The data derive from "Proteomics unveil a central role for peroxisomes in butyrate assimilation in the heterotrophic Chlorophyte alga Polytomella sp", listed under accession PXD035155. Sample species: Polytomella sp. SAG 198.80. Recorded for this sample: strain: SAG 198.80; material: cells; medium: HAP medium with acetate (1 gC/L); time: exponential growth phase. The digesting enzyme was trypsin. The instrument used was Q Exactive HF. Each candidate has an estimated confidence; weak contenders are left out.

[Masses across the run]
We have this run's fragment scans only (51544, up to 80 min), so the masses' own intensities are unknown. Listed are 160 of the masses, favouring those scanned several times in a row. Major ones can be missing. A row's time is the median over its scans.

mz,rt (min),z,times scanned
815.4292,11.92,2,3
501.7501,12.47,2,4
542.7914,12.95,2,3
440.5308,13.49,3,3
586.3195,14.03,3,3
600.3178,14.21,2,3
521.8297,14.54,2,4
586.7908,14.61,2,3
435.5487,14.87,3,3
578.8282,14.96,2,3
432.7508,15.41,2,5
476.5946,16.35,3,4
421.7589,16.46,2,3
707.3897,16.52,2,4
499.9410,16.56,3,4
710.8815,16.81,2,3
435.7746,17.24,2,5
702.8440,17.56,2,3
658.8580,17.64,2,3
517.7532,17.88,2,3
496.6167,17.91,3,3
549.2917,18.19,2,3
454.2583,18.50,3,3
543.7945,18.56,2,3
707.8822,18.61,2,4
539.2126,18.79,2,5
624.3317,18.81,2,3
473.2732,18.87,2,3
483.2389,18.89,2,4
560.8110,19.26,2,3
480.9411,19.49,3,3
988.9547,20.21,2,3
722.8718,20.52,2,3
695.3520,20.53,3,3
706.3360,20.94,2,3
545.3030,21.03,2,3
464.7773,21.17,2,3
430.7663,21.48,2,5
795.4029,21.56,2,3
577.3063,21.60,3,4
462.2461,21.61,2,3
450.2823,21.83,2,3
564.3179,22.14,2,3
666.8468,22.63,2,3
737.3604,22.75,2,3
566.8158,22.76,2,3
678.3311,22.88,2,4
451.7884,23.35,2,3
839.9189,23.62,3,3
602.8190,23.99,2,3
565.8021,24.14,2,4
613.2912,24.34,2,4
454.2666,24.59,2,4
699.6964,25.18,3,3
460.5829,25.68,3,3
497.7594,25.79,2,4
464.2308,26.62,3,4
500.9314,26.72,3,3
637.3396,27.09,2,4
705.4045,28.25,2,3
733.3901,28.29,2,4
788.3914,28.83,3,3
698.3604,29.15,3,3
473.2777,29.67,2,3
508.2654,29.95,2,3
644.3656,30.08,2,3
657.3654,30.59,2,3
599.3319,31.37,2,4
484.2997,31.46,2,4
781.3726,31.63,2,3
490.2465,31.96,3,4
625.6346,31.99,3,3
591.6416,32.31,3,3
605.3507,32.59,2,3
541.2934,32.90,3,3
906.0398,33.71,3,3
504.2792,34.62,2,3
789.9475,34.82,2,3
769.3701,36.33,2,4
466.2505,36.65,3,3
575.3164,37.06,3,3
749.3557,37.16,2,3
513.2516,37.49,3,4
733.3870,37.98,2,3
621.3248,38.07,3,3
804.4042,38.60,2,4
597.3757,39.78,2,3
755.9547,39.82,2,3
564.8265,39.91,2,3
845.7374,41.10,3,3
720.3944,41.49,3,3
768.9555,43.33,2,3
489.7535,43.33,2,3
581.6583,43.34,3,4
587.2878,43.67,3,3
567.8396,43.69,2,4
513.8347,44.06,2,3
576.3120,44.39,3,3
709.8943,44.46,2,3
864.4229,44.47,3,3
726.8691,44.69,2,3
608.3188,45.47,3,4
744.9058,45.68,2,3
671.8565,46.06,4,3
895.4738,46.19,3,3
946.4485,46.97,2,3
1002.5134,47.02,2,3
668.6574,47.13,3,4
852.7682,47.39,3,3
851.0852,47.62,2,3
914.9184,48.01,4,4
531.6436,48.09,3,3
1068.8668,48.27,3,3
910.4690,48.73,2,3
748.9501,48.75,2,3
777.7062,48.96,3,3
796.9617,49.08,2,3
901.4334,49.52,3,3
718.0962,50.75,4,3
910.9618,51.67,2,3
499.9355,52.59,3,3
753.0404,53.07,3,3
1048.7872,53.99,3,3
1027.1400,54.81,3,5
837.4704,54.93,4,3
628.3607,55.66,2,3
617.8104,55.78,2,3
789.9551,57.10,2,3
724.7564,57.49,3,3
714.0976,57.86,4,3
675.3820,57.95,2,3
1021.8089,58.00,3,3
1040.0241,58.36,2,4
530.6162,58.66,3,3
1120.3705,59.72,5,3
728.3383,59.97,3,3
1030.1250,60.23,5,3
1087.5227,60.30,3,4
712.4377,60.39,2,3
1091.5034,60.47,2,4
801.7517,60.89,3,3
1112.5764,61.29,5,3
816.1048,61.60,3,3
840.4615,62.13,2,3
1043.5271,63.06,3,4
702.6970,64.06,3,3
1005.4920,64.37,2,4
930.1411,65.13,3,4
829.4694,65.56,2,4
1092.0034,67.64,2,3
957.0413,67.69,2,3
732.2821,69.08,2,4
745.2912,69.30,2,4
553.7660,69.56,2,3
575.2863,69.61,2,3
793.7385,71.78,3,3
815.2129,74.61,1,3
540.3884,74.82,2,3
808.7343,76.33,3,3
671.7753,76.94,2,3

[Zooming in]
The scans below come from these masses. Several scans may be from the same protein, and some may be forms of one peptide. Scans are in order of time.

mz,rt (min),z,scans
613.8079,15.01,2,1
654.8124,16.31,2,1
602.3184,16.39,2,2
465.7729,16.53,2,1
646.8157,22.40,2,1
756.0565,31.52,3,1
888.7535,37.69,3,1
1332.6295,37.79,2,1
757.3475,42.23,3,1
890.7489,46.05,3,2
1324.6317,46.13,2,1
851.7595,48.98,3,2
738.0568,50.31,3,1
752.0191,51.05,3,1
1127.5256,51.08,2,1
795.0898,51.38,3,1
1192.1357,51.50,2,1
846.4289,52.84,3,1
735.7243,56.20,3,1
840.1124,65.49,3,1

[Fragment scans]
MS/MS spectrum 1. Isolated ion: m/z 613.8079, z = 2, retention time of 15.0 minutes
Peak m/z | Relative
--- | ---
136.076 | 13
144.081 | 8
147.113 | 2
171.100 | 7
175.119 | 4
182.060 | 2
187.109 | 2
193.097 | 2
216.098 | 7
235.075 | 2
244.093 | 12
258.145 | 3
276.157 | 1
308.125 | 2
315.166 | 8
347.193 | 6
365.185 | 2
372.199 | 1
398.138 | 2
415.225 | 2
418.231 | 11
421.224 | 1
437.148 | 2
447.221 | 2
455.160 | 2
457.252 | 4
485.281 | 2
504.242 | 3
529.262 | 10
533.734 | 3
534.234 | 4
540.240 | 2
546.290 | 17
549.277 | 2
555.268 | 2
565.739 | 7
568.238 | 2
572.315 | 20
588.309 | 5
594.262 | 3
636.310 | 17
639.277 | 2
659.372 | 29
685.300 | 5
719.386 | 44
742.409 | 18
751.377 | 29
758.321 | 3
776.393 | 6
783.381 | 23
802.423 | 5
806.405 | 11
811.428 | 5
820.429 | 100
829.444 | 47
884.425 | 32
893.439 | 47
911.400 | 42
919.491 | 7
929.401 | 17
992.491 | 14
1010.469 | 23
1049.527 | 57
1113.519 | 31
Proposed sequence: IGYSM[Oxidation]IQAAEK (prob. 99%)
Ions assigned: y10-CH4SO (1049.527) | y8-CH4SO (829.444) | y8 (893.439) | y10 (1113.519) | y6 (659.372) | y7-CH4SO (742.409) | y5 (546.290) | Imm-Y (136.076) | y4 (418.231) | y7 (806.405) | y5-NH3 (529.262) | y3 (347.193) | b5-CH4SO (504.242) | y2-H2O (258.145) | y8++ (447.221) | b5 (568.238) | y8-CH4SO++ (415.225) | y1 (147.113) | internal GYS (308.125) | internal YSM[Oxidation] (398.138) | internal GYSM[Oxidation] (455.160) | y2 (276.157)

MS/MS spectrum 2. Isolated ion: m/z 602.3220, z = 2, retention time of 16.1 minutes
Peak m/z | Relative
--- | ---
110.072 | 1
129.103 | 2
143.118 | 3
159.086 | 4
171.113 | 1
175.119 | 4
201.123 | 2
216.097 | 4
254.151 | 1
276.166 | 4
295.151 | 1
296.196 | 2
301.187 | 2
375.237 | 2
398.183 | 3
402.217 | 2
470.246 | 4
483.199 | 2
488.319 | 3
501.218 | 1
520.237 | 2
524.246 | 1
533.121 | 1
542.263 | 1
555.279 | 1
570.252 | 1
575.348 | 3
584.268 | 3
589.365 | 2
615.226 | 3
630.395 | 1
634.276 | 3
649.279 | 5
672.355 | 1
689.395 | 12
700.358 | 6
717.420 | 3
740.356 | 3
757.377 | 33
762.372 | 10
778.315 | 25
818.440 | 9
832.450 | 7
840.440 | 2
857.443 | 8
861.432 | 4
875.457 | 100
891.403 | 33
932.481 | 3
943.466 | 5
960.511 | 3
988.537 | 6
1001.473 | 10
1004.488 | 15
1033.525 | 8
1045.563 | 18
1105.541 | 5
Proposed sequence: SAGIGENSSIIR (prob. 99%)
Ions assigned: y8 (875.457) | y10 (1045.563) | y6 (689.395) | y7 (818.440) | y8-H2O (857.443) | y9 (988.537) | y1 (175.119) | b3 (216.097) | y4 (488.319) | internal GI-CO (143.118) | y5 (575.348) | internal SI (201.123) | internal GI (171.113)

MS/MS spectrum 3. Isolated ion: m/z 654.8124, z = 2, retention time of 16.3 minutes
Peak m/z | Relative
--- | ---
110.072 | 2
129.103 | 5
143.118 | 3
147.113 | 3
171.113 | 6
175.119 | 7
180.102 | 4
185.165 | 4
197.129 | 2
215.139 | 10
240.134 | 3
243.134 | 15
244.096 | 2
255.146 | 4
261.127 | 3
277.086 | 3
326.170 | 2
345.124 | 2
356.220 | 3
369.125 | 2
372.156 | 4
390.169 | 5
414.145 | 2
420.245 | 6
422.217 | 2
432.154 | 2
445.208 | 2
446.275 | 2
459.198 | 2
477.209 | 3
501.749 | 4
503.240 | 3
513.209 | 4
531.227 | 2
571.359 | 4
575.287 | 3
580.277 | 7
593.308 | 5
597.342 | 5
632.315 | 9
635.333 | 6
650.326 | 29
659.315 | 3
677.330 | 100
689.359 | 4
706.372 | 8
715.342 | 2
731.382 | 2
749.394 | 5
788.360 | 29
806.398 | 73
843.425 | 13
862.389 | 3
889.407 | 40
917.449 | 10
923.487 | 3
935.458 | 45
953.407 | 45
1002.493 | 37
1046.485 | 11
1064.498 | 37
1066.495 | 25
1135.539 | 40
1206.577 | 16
Proposed sequence: LEIM[Oxidation]EPC[Carbamidomethyl]SSVK (prob. 99%)
Ions assigned: y6 (677.330) | y8 (953.407) | y8-CH4SO (889.407) | y9-CH4SO (1002.493) | y7-H2O (788.360) | y9 (1066.495) | b2 (243.134) | a2 (215.139) | y5 (580.277) | y4 (420.245) | y1-H2O (129.103) | internal EIM[Oxidation] (390.169) | b3 (356.220) | y1 (147.113) | y6-H2O (659.315) | y8++ (477.209) | y8-CH4SO++ (445.208) | internal PC[Carbamidomethyl]SSV (531.227) | internal PC[Carbamidomethyl]SS (432.154) | internal PC[Carbamidomethyl]S (345.124)

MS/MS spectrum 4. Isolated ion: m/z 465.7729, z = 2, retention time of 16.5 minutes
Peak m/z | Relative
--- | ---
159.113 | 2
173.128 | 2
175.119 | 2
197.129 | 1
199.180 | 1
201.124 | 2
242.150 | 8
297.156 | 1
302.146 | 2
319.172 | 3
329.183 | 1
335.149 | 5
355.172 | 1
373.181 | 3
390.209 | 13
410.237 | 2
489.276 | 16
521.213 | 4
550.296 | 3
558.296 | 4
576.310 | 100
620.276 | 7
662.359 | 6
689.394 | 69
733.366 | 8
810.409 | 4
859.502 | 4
Proposed sequence: AGIISVAGSR (prob. 99%)
Ions assigned: y6 (576.310) | y7 (689.394) | y5 (489.276) | y4 (390.209) | b3 (242.150) | y6-H2O (558.296) | y9 (859.502) | y3 (319.172) | y4-NH3 (373.181) | internal IS-CO (173.128) | y1 (175.119) | internal IS (201.124) | y3-NH3 (302.146)

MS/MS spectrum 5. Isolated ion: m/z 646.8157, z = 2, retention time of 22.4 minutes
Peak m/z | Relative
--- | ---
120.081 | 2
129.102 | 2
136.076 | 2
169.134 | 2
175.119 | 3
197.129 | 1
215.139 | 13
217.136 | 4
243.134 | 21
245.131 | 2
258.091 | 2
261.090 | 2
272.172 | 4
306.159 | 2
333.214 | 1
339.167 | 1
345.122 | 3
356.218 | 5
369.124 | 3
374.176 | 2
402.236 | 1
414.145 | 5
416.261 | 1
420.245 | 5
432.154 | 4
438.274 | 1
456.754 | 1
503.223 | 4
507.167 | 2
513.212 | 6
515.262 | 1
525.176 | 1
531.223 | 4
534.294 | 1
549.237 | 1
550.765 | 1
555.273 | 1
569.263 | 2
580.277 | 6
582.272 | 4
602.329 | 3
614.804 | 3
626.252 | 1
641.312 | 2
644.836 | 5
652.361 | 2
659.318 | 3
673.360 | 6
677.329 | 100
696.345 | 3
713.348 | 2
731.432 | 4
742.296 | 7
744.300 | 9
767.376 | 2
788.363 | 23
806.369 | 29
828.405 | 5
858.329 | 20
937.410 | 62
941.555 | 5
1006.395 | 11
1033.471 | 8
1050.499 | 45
Against scan 3, this peptide measures about 15.99 Da lighter. The peaks in common include that scan's b2, b3, y4, y5 and y6. Shifted by that mass: scan 3's y8 to 937.410, y9 to 1050.499.
Proposed sequence: LEIMEPC[Carbamidomethyl]SSVK (prob. 99%)
Ions assigned: y6 (677.329) | y8 (937.410) | y9 (1050.499) | y7 (806.369) | y7-H2O (788.363) | b2 (243.134) | a2 (215.139) | y9-NH3 (1033.471) | y5 (580.277) | b3 (356.218) | y4 (420.245) | internal PC[Carbamidomethyl]SSV (531.223) | internal PC[Carbamidomethyl]SS (432.154) | internal IM-CO (217.136) | internal PC[Carbamidomethyl]S (345.122) | y6-H2O (659.318) | y1-H2O (129.102) | internal EIM (374.176) | internal PC[Carbamidomethyl] (258.091) | internal ME (261.090) | b6 (713.348) | internal IM (245.131) | y4-H2O (402.236) | y6++ (339.167) | y3 (333.214)

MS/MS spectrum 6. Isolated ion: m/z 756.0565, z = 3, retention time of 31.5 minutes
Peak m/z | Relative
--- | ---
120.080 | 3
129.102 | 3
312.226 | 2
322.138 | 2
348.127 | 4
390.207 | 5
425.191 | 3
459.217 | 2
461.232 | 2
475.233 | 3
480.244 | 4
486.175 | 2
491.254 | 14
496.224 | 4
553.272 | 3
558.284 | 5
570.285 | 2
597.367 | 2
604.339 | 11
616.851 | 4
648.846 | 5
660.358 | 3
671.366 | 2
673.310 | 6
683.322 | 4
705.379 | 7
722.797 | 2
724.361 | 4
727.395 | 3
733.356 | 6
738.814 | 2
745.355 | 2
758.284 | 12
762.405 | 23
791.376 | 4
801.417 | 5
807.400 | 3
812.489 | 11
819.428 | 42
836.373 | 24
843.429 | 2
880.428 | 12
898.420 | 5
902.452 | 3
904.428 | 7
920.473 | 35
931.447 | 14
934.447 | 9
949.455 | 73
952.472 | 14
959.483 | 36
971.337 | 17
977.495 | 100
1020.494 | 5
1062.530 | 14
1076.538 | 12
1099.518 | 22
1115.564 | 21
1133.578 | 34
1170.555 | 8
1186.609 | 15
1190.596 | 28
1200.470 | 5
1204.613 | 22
Proposed sequence: GTDGKVDYLIAGVGTGGTITGTGR (prob. 99%)
Ions assigned: y11 (977.495) | b9 (949.455) | y9 (819.428) | y11-H2O (959.483) | y10 (920.473) | b11 (1133.578) | b12 (1190.596) | b8 (836.373) | y8 (762.405) | y14 (1204.613) | b11-H2O (1115.564) | y14-H2O (1186.609) | b9-H2O (931.447) | y5 (491.254) | b10 (1062.530) | y6 (604.339) | y7 (705.379) | b7 (673.310) | y9-H2O (801.417) | y4 (390.207) | b6 (558.284) | y11-H2O++ (480.244) | b9++ (475.233) | b5 (459.217)

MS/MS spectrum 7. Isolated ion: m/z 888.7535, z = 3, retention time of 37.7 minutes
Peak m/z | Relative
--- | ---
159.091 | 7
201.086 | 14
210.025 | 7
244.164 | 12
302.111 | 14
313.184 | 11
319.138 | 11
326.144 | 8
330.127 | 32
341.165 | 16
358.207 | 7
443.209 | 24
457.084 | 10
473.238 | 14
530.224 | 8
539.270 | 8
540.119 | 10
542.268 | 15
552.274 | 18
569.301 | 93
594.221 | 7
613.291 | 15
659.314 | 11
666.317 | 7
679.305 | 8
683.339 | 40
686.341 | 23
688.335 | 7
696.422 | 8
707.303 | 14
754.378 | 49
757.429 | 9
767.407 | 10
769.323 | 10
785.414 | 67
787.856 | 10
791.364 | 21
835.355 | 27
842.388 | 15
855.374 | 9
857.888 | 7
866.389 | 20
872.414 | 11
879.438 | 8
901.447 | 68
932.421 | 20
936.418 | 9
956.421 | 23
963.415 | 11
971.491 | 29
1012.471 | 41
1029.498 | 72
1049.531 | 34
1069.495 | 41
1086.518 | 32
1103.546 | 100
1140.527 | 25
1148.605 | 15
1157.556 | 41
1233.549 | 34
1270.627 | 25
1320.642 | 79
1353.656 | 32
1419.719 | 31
Proposed sequence: AEELVASTPDAYM[Oxidation]LQQFANPNNPK (prob. 99%)
Ions assigned: y5 (569.301) | y9 (1029.498) | y8 (901.447) | y7 (754.378) | y10 (1157.556) | y9-NH3 (1012.471) | y6 (683.339) | b3 (330.127) | y10-NH3 (1140.527) | y11 (1270.627) | b4 (443.209) | y16++ (932.421) | y5-NH3 (552.274) | b2 (201.086) | internal PDAYM[Oxidation]L (707.303) | y2 (244.164) | internal NPN (326.144) | internal PDAYM[Oxidation] (594.221) | y3 (358.207) | y6-NH3 (666.317)

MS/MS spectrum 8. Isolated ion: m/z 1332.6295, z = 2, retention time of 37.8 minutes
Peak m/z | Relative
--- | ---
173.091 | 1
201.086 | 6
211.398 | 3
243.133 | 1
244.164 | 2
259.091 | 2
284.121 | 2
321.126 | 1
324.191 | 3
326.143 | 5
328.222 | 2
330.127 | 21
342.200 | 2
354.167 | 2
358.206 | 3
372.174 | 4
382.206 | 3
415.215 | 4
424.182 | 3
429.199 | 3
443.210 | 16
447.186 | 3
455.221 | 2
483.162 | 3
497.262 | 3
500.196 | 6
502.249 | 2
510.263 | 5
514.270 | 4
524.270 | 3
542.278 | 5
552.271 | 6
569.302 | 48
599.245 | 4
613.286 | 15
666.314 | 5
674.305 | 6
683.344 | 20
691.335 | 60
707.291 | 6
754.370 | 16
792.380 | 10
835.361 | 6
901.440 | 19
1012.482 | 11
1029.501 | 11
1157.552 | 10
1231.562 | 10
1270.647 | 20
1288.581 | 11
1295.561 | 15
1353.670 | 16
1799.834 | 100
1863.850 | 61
The same neutral mass as scan 7, in a different charge state and at about the same time. Recurring here: scan 7's y3, y5, y6, y7, y8, y9, y10 and y11.
Proposed sequence: AEELVASTPDAYM[Oxidation]LQQFANPNNPK (prob. 99%)
Ions assigned: y16 (1863.850) | y5 (569.302) | b3 (330.127) | y6 (683.344) | y11 (1270.647) | y8 (901.440) | b4 (443.210) | y7 (754.370) | y23-NH3++ (1288.581) | y9-NH3 (1012.482) | y9 (1029.501) | y10 (1157.552) | b2 (201.086) | y5-NH3 (552.271) | b5 (542.278) | y6-NH3 (666.314) | internal NPN (326.143) | internal EEL (372.174) | a4 (415.215) | y3 (358.206) | internal ELV-H2O (324.191) | internal PDAY (447.186) | b5-H2O (524.270) | internal ELV (342.200) | y4-NH3 (455.221) | y2 (244.164) | internal PDA (284.121) | internal EE (259.091) | internal EL (243.133) | a2 (173.091)

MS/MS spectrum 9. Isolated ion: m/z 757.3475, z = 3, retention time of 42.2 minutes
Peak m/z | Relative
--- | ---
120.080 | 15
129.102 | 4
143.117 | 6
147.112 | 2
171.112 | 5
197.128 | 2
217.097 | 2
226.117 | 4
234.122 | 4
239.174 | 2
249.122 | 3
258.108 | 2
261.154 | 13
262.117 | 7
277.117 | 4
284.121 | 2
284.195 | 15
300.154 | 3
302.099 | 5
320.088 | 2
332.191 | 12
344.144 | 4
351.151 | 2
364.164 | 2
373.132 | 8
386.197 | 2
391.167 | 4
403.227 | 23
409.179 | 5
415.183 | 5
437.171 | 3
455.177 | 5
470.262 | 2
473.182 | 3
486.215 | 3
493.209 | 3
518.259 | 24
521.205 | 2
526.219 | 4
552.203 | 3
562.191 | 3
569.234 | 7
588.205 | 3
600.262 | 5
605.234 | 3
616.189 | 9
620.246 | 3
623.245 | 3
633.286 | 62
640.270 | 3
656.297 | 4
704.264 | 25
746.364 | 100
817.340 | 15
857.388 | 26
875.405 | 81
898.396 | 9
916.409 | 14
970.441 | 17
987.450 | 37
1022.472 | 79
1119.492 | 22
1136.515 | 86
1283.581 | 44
Proposed sequence: GLIADGM[Oxidation]QNAFNFELDDAANK (prob. 99%)
Ions assigned: y7 (746.364) | y10 (1136.515) | y8 (875.405) | y9 (1022.472) | y6 (633.286) | y11 (1283.581) | b10 (987.450) | y8-H2O (857.388) | y5 (518.259) | y4 (403.227) | y10-NH3 (1119.492) | b3 (284.195) | Imm-F (120.080) | b9 (916.409) | y2 (261.154) | y3 (332.191) | b9-H2O (898.396) | internal DDAA (373.132) | internal FN (262.117) | a2 (143.117) | b2 (171.112) | internal LDDA (415.183) | internal DDA (302.099) | internal FE (277.117) | internal FN-CO (234.122) | internal LDD (344.144) | y1-H2O (129.102) | b7-H2O (656.297) | internal FE-CO (249.122) | internal ELDD (473.182) | internal IAD (300.154) | y1 (147.112) | internal DGM[Oxidation] (320.088) | b5 (470.262) | internal DAA (258.108) | y4-NH3 (386.197)

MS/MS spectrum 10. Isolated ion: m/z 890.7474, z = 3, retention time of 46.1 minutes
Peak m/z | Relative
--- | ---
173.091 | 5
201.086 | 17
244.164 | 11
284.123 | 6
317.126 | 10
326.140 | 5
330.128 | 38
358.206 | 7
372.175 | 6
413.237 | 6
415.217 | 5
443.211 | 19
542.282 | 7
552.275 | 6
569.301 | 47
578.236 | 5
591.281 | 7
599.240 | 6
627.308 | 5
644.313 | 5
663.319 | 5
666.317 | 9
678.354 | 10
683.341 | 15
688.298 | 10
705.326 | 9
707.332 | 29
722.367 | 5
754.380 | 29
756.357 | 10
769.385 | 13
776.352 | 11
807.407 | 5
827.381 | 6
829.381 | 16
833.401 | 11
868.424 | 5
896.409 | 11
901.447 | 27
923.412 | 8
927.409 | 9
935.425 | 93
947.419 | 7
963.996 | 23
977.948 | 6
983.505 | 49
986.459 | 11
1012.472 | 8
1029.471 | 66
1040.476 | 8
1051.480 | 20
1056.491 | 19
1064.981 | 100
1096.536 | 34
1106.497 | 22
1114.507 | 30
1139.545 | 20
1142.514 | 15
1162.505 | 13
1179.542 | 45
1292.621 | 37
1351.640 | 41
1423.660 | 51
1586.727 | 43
Proposed sequence: unidentified

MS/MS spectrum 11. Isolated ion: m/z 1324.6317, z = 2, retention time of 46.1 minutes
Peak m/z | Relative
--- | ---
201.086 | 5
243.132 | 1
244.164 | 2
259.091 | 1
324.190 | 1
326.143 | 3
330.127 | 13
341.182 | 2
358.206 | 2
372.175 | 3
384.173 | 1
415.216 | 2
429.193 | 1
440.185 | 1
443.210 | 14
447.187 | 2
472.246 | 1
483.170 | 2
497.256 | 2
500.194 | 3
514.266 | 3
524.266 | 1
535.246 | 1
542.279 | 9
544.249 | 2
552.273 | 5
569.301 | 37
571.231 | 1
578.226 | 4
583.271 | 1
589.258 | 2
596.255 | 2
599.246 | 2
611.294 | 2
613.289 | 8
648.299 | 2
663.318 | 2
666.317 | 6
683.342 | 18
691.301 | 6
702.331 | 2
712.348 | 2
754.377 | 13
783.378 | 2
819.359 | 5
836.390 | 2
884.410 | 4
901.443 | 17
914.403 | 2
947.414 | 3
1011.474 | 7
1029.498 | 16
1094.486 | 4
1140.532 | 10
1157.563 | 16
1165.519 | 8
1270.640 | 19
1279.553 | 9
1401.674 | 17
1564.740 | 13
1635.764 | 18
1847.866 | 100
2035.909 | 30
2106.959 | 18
Compared with scan 7, the neutral mass is about 15.99 Da lighter. The peaks in common include scan 7's y3, y5, y6, y7, y8, y9, y10 and y11.
Proposed sequence: AEELVASTPDAYMLQQFANPNNPK (prob. 99%)
Ions assigned: y16 (1847.866) | y5 (569.301) | y18 (2035.909) | y11 (1270.640) | y19 (2106.959) | y14 (1635.764) | y6 (683.342) | y8 (901.443) | y12 (1401.674) | y10 (1157.563) | y9 (1029.498) | b4 (443.210) | b3 (330.127) | y7 (754.377) | y13 (1564.740) | y10-NH3 (1140.532) | b5 (542.279) | y6-NH3 (666.317) | y5-NH3 (552.273) | b2 (201.086) | internal PDAYM (578.226) | y8-NH3 (884.410) | internal EEL (372.175) | internal NPN (326.143) | y3-NH3 (341.182) | a4 (415.216) | b8-H2O (783.378) | y2 (244.164) | y3 (358.206) | internal PDAY (447.187) | internal EE (259.091) | y4 (472.246) | internal NPNN (440.185) | internal EL (243.132) | b5-H2O (524.266)

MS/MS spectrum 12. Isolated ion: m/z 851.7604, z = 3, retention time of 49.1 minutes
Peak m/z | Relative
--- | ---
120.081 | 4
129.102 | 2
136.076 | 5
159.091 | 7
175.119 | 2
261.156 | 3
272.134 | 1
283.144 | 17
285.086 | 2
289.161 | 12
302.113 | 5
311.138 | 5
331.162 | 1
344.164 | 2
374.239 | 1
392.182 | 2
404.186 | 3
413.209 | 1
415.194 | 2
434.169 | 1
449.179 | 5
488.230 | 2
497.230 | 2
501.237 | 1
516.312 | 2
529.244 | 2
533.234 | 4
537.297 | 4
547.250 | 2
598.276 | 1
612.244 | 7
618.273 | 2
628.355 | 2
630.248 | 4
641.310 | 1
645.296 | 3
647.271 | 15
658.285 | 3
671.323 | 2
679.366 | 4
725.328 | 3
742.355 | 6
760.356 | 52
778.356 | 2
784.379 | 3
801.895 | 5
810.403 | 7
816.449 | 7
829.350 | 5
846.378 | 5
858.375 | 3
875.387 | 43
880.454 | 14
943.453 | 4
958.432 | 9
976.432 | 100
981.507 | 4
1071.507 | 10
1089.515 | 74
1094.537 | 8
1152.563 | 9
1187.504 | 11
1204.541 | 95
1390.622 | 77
Proposed sequence: ANM[Oxidation]TIANNVTELIGNTPM[Oxidation]VYLNK (prob. 90%)
Ions assigned: y7 (880.454) | y10 (1152.563) | Imm-Y (136.076) | b8 (846.378) | b8-NH3 (829.350) | y4 (537.297) | y8 (981.507) | y2 (261.156) | b5-H2O (529.244) | y1-H2O (129.102) | b5 (547.250) | y3 (374.239) | b4 (434.169)

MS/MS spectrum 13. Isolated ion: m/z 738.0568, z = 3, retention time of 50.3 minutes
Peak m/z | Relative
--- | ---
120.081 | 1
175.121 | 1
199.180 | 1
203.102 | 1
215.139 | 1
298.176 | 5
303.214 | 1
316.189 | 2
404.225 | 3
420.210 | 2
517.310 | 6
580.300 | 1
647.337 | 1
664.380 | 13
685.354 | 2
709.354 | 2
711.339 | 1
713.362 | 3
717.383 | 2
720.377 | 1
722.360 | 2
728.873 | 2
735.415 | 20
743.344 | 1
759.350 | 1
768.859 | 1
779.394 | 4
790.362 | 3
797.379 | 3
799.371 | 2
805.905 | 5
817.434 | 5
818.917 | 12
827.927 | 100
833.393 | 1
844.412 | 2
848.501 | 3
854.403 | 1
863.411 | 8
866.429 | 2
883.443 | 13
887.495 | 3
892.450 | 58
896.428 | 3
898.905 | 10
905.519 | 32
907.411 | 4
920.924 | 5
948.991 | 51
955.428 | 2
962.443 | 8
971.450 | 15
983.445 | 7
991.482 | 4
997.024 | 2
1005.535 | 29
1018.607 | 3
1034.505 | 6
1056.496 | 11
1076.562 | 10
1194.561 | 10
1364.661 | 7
Proposed sequence: unknown

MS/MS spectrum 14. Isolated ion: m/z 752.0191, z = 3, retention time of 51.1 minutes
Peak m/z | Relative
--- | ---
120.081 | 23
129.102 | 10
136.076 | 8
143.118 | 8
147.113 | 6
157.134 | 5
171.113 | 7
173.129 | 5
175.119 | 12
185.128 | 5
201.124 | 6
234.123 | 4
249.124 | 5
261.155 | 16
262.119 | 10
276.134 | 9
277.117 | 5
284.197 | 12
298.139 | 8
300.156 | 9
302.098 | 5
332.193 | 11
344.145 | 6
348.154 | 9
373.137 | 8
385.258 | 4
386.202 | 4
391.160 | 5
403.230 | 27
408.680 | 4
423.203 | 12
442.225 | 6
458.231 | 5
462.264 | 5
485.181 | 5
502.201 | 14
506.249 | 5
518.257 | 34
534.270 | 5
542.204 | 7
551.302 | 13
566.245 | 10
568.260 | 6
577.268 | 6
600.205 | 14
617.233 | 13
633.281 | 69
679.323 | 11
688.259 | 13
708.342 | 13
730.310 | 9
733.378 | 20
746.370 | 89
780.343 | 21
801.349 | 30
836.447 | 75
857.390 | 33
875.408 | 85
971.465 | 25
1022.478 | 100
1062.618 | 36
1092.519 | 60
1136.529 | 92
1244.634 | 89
Compared with scan 9, this peptide measures about 15.99 Da lighter. Recurring here: that scan's y3, y4, y5, y6, y7, y8, y9 and y10. Shifted by that mass: scan 9's b10 to 971.465.
Proposed sequence: GLIADGMQNAFNFELDDAANK (prob. 99%)
Ions assigned: y9 (1022.478) | y10 (1136.529) | y7 (746.370) | y8 (875.408) | y6 (633.281) | y5 (518.257) | y4 (403.230) | b10 (971.465) | Imm-F (120.081) | y2 (261.155) | b3 (284.197) | y3 (332.193) | y1-H2O (129.102) | internal FN (262.119) | internal IAD (300.156) | internal DDAA (373.137) | a2 (143.118) | b2 (171.113) | y1 (147.113) | internal LDD (344.145) | internal DDA (302.098) | internal FE-CO (249.124) | internal NFE (391.160) | internal FE (277.117) | internal IA (185.128) | internal IA-CO (157.134) | internal FN-CO (234.123) | y4-NH3 (386.202)

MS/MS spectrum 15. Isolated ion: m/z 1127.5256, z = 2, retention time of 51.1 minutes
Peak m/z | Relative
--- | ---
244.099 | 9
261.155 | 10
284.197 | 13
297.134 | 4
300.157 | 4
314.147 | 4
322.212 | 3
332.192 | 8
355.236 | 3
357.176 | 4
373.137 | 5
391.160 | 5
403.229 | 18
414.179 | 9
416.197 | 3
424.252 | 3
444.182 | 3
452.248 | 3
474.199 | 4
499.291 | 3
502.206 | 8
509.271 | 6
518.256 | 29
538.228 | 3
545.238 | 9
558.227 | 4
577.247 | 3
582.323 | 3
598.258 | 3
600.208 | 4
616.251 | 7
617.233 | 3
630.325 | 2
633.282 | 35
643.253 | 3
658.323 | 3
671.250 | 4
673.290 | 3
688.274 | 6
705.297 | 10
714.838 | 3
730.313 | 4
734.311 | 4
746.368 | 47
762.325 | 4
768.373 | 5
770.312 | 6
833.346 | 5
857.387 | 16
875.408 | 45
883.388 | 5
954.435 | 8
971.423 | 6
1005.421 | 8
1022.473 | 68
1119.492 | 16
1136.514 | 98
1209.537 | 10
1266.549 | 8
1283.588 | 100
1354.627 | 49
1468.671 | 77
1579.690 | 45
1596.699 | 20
The same neutral mass as scan 14, in a different charge state and at about the same time. Recurring here: that scan's y3, y4, y5, y6, y7, y8, y9 and y10.
Proposed sequence: GLIADGMQNAFNFELDDAANK (prob. 99%)
Ions assigned: y11 (1283.588) | y10 (1136.514) | y13 (1468.671) | y9 (1022.473) | y12 (1354.627) | y7 (746.368) | y14-NH3 (1579.690) | y8 (875.408) | y6 (633.282) | y5 (518.256) | y4 (403.229) | y10-NH3 (1119.492) | b3 (284.197) | y2 (261.155) | y11-NH3 (1266.549) | b10-NH3 (954.435) | y3 (332.192) | y6-NH3 (616.251) | b6-H2O (509.271) | internal NFE (391.160) | b8-H2O (768.373) | b9-NH3 (883.388) | internal DDAA (373.137) | internal IADG (357.176) | internal IAD (300.157) | internal QNA (314.147) | b5-H2O (452.248) | b7 (658.323) | b4 (355.236) | internal FNFE (538.228) | a7 (630.325)

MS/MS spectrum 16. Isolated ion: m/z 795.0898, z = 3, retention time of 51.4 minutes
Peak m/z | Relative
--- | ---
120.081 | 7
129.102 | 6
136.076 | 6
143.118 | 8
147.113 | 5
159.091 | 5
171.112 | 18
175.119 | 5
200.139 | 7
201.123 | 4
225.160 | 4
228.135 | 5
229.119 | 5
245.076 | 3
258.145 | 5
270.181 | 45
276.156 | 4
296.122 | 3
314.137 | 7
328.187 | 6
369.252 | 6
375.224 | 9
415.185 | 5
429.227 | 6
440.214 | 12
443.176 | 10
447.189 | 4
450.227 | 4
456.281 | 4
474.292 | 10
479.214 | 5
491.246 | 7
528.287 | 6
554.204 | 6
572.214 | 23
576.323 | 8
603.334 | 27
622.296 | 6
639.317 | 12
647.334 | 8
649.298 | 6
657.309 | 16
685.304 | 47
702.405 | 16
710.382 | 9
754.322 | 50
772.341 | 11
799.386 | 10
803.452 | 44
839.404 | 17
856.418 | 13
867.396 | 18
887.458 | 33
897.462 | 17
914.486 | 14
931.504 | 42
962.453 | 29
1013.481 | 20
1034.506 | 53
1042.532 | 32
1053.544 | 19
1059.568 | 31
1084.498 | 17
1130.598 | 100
Proposed sequence: AVVVPTDEELSIAQQTVEVVEK (prob. 99%)
Ions assigned: y10 (1130.598) | internal PTDEEL (685.304) | b3 (270.181) | y7 (803.452) | y8 (931.504) | y9-NH3 (1042.532) | y9 (1059.568) | y5 (603.334) | b10 (1053.544) | b2 (171.112) | y6 (702.405) | y8-NH3 (914.486) | internal PTDE (443.176) | y4 (474.292) | y3 (375.224) | a2 (143.118) | internal PTD (314.137) | b4 (369.252) | y1-H2O (129.102) | internal VEV (328.187) | y1 (147.113) | internal VE (229.119) | y2-H2O (258.145) | internal LS (201.123) | y4-H2O (456.281) | y2 (276.156) | internal PTD-H2O (296.122) | internal DE (245.076)

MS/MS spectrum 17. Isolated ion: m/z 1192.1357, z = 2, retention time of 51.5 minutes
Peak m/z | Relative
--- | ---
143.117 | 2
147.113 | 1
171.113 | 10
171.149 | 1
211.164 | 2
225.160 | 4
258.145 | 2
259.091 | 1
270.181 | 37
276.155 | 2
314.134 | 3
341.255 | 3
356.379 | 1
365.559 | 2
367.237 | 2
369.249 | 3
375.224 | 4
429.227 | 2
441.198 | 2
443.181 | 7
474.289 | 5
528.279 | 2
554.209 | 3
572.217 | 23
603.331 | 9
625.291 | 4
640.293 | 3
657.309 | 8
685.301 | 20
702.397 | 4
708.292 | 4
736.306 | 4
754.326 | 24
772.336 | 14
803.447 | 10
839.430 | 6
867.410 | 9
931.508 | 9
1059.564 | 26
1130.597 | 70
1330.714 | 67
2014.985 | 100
Same neutral mass as scan 16, at another charge and at about the same time. Recurring here: that scan's y3, y4, y5, y6, y7, y8, y9 and y10.
Proposed sequence: AVVVPTDEELSIAQQTVEVVEK (prob. 99%)
Ions assigned: y18 (2014.985) | y10 (1130.597) | y12 (1330.714) | b3 (270.181) | y9 (1059.564) | internal PTDEE (572.217) | internal PTDEEL (685.301) | b2 (171.113) | y7 (803.447) | y8 (931.508) | y5 (603.331) | y4 (474.289) | y3 (375.224) | y6 (702.397) | internal PTD (314.134) | b4 (369.249) | a4 (341.255) | y2-H2O (258.145) | y2 (276.155) | a2 (143.117) | internal EE (259.091) | y1 (147.113)

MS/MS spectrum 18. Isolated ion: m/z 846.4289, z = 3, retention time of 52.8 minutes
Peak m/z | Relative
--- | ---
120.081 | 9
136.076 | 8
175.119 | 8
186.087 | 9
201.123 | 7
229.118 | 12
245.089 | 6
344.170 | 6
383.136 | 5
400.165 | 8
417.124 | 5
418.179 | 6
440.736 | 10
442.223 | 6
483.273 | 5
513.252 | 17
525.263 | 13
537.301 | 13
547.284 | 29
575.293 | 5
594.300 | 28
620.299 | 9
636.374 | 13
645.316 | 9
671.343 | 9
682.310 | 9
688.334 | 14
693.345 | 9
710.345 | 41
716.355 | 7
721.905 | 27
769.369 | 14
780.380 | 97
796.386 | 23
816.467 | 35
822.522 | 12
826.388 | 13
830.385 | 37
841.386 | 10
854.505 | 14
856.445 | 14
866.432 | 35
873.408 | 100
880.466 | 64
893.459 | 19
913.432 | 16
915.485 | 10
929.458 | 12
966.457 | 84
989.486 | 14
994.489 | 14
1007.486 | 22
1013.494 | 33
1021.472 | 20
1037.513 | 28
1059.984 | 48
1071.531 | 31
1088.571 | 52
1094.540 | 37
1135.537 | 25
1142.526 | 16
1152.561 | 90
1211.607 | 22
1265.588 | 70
Compared with scan 12, this peptide measures about 15.99 Da lighter. The peaks in common include scan 12's y4, y7 and y10. Moved by the same mass: scan 12's b4 to 418.179, b8 to 830.385.
Proposed sequence: ANMTIANNVTELIGNTPM[Oxidation]VYLNK (prob. 90%)
Ions assigned: y10 (1152.561) | y7 (880.466) | y10-CH4SO (1088.571) | b8 (830.385) | y7-CH4SO (816.467) | y10-NH3 (1135.537) | b5-H2O (513.252) | b11-NH3 (1142.526) | y4 (537.301) | y5 (636.374) | b9 (929.458) | y7++ (440.736) | b2 (186.087) | b4-H2O (400.165) | Imm-Y (136.076) | b4 (418.179)

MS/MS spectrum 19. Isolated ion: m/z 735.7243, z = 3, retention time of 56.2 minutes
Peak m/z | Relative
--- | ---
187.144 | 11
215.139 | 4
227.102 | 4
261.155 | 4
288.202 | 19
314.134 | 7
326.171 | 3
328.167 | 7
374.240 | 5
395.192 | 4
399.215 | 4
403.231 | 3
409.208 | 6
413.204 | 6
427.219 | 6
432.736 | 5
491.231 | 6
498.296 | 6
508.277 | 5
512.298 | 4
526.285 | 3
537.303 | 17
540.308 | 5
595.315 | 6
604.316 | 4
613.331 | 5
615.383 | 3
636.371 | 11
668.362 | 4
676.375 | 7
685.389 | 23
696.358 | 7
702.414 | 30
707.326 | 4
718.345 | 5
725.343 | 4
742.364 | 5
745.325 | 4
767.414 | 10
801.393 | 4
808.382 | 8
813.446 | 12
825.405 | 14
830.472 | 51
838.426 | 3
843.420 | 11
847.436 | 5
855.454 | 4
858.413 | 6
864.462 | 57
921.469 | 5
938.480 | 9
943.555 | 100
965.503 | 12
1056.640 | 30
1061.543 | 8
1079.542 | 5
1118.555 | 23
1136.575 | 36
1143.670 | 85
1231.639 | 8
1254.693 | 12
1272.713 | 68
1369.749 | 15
Relative to scan 12, this peptide measures about 348.11 Da lighter. Shared peaks include scan 12's y2, y3 and y4.
Proposed sequence: TIANNVTELIGNTPMVYLNK (prob. 99%)
Ions assigned: y7 (864.462) | y10 (1136.575) | y10-H2O (1118.555) | y4 (537.303) | b8-H2O (825.405) | y8 (965.503) | b8 (843.420) | y5 (636.371) | a2 (187.144) | y6 (767.414) | y9-H2O (1061.543) | y11-H2O (1231.639) | internal PMV (328.167) | internal PMVY (491.231) | b6-H2O (595.315) | y7++ (432.736) | y9 (1079.542) | y7-NH3 (847.436) | b6 (613.331) | y3 (374.240) | internal PMVYL (604.316) | b2 (215.139) | y2 (261.155)

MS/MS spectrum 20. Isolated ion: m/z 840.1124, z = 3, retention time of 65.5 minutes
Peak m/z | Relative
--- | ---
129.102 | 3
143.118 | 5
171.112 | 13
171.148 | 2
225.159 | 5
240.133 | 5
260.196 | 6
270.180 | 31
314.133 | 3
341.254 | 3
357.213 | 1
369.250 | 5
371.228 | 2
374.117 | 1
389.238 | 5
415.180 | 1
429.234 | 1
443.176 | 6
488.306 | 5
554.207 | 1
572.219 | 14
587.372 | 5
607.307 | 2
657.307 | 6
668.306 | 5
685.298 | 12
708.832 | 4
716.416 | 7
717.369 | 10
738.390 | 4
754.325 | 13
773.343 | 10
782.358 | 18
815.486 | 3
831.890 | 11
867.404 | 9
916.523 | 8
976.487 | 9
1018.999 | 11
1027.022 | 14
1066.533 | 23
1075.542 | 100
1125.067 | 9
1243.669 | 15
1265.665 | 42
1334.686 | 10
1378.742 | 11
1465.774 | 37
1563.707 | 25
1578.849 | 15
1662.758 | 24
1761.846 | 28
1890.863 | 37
Proposed sequence: no peptide assigned

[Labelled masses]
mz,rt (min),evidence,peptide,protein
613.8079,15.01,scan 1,IGYSM[Oxidation]IQAAEK,Cysteine synthase (A6XGU9)
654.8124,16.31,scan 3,LEIM[Oxidation]EPC[Carbamidomethyl]SSVK,Cysteine synthase (A6XGU9)
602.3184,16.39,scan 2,SAGIGENSSIIR,Probable acetate kinase (A0A7S0VF08)
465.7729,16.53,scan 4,AGIISVAGSR,Probable acetate kinase (A0A7S0VF08)
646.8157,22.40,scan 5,LEIMEPC[Carbamidomethyl]SSVK,Cysteine synthase (A6XGU9)
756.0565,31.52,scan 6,GTDGKVDYLIAGVGTGGTITGTGR,Cysteine synthase (A6XGU9)
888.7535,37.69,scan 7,AEELVASTPDAYM[Oxidation]LQQFANPNNPK,Cysteine synthase (A6XGU9)
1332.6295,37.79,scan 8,AEELVASTPDAYM[Oxidation]LQQFANPNNPK,Cysteine synthase (A6XGU9)
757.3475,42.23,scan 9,GLIADGM[Oxidation]QNAFNFELDDAANK,Probable acetate kinase (A0A7S0VF08)
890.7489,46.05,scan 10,unknown,-
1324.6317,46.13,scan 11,AEELVASTPDAYMLQQFANPNNPK,Cysteine synthase (A6XGU9)
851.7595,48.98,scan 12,ANM[Oxidation]TIANNVTELIGNTPM[Oxidation]VYLNK,Cysteine synthase (A6XGU9)
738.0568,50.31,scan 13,unknown,-
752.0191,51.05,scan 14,GLIADGMQNAFNFELDDAANK,Probable acetate kinase (A0A7S0VF08)
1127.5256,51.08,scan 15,GLIADGMQNAFNFELDDAANK,Probable acetate kinase (A0A7S0VF08)
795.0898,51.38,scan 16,AVVVPTDEELSIAQQTVEVVEK,Probable acetate kinase (A0A7S0VF08)
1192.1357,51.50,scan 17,AVVVPTDEELSIAQQTVEVVEK,Probable acetate kinase (A0A7S0VF08)
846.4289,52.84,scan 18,ANMTIANNVTELIGNTPM[Oxidation]VYLNK,Cysteine synthase (A6XGU9)
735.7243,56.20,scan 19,TIANNVTELIGNTPMVYLNK,Cysteine synthase (A6XGU9)
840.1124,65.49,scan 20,unknown,-

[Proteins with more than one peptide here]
- Scans 1, 3, 5, 6, 7, 8, 11, 12, 18 and 19: 6 peptides of Cysteine synthase (A6XGU9, Polytomella parva). These scans cover residues 12-34, 47-57, 60-70, 143-166 and 179-202 of its 203 residues.
- Scans 2, 4, 9, 14, 15, 16 and 17: 4 peptides of Probable acetate kinase (PPAR00522_LOCUS19293, A0A7S0VF08, Polytomella parva). These scans cover residues 339-371, 378-387 and 390-411 of its 412 residues.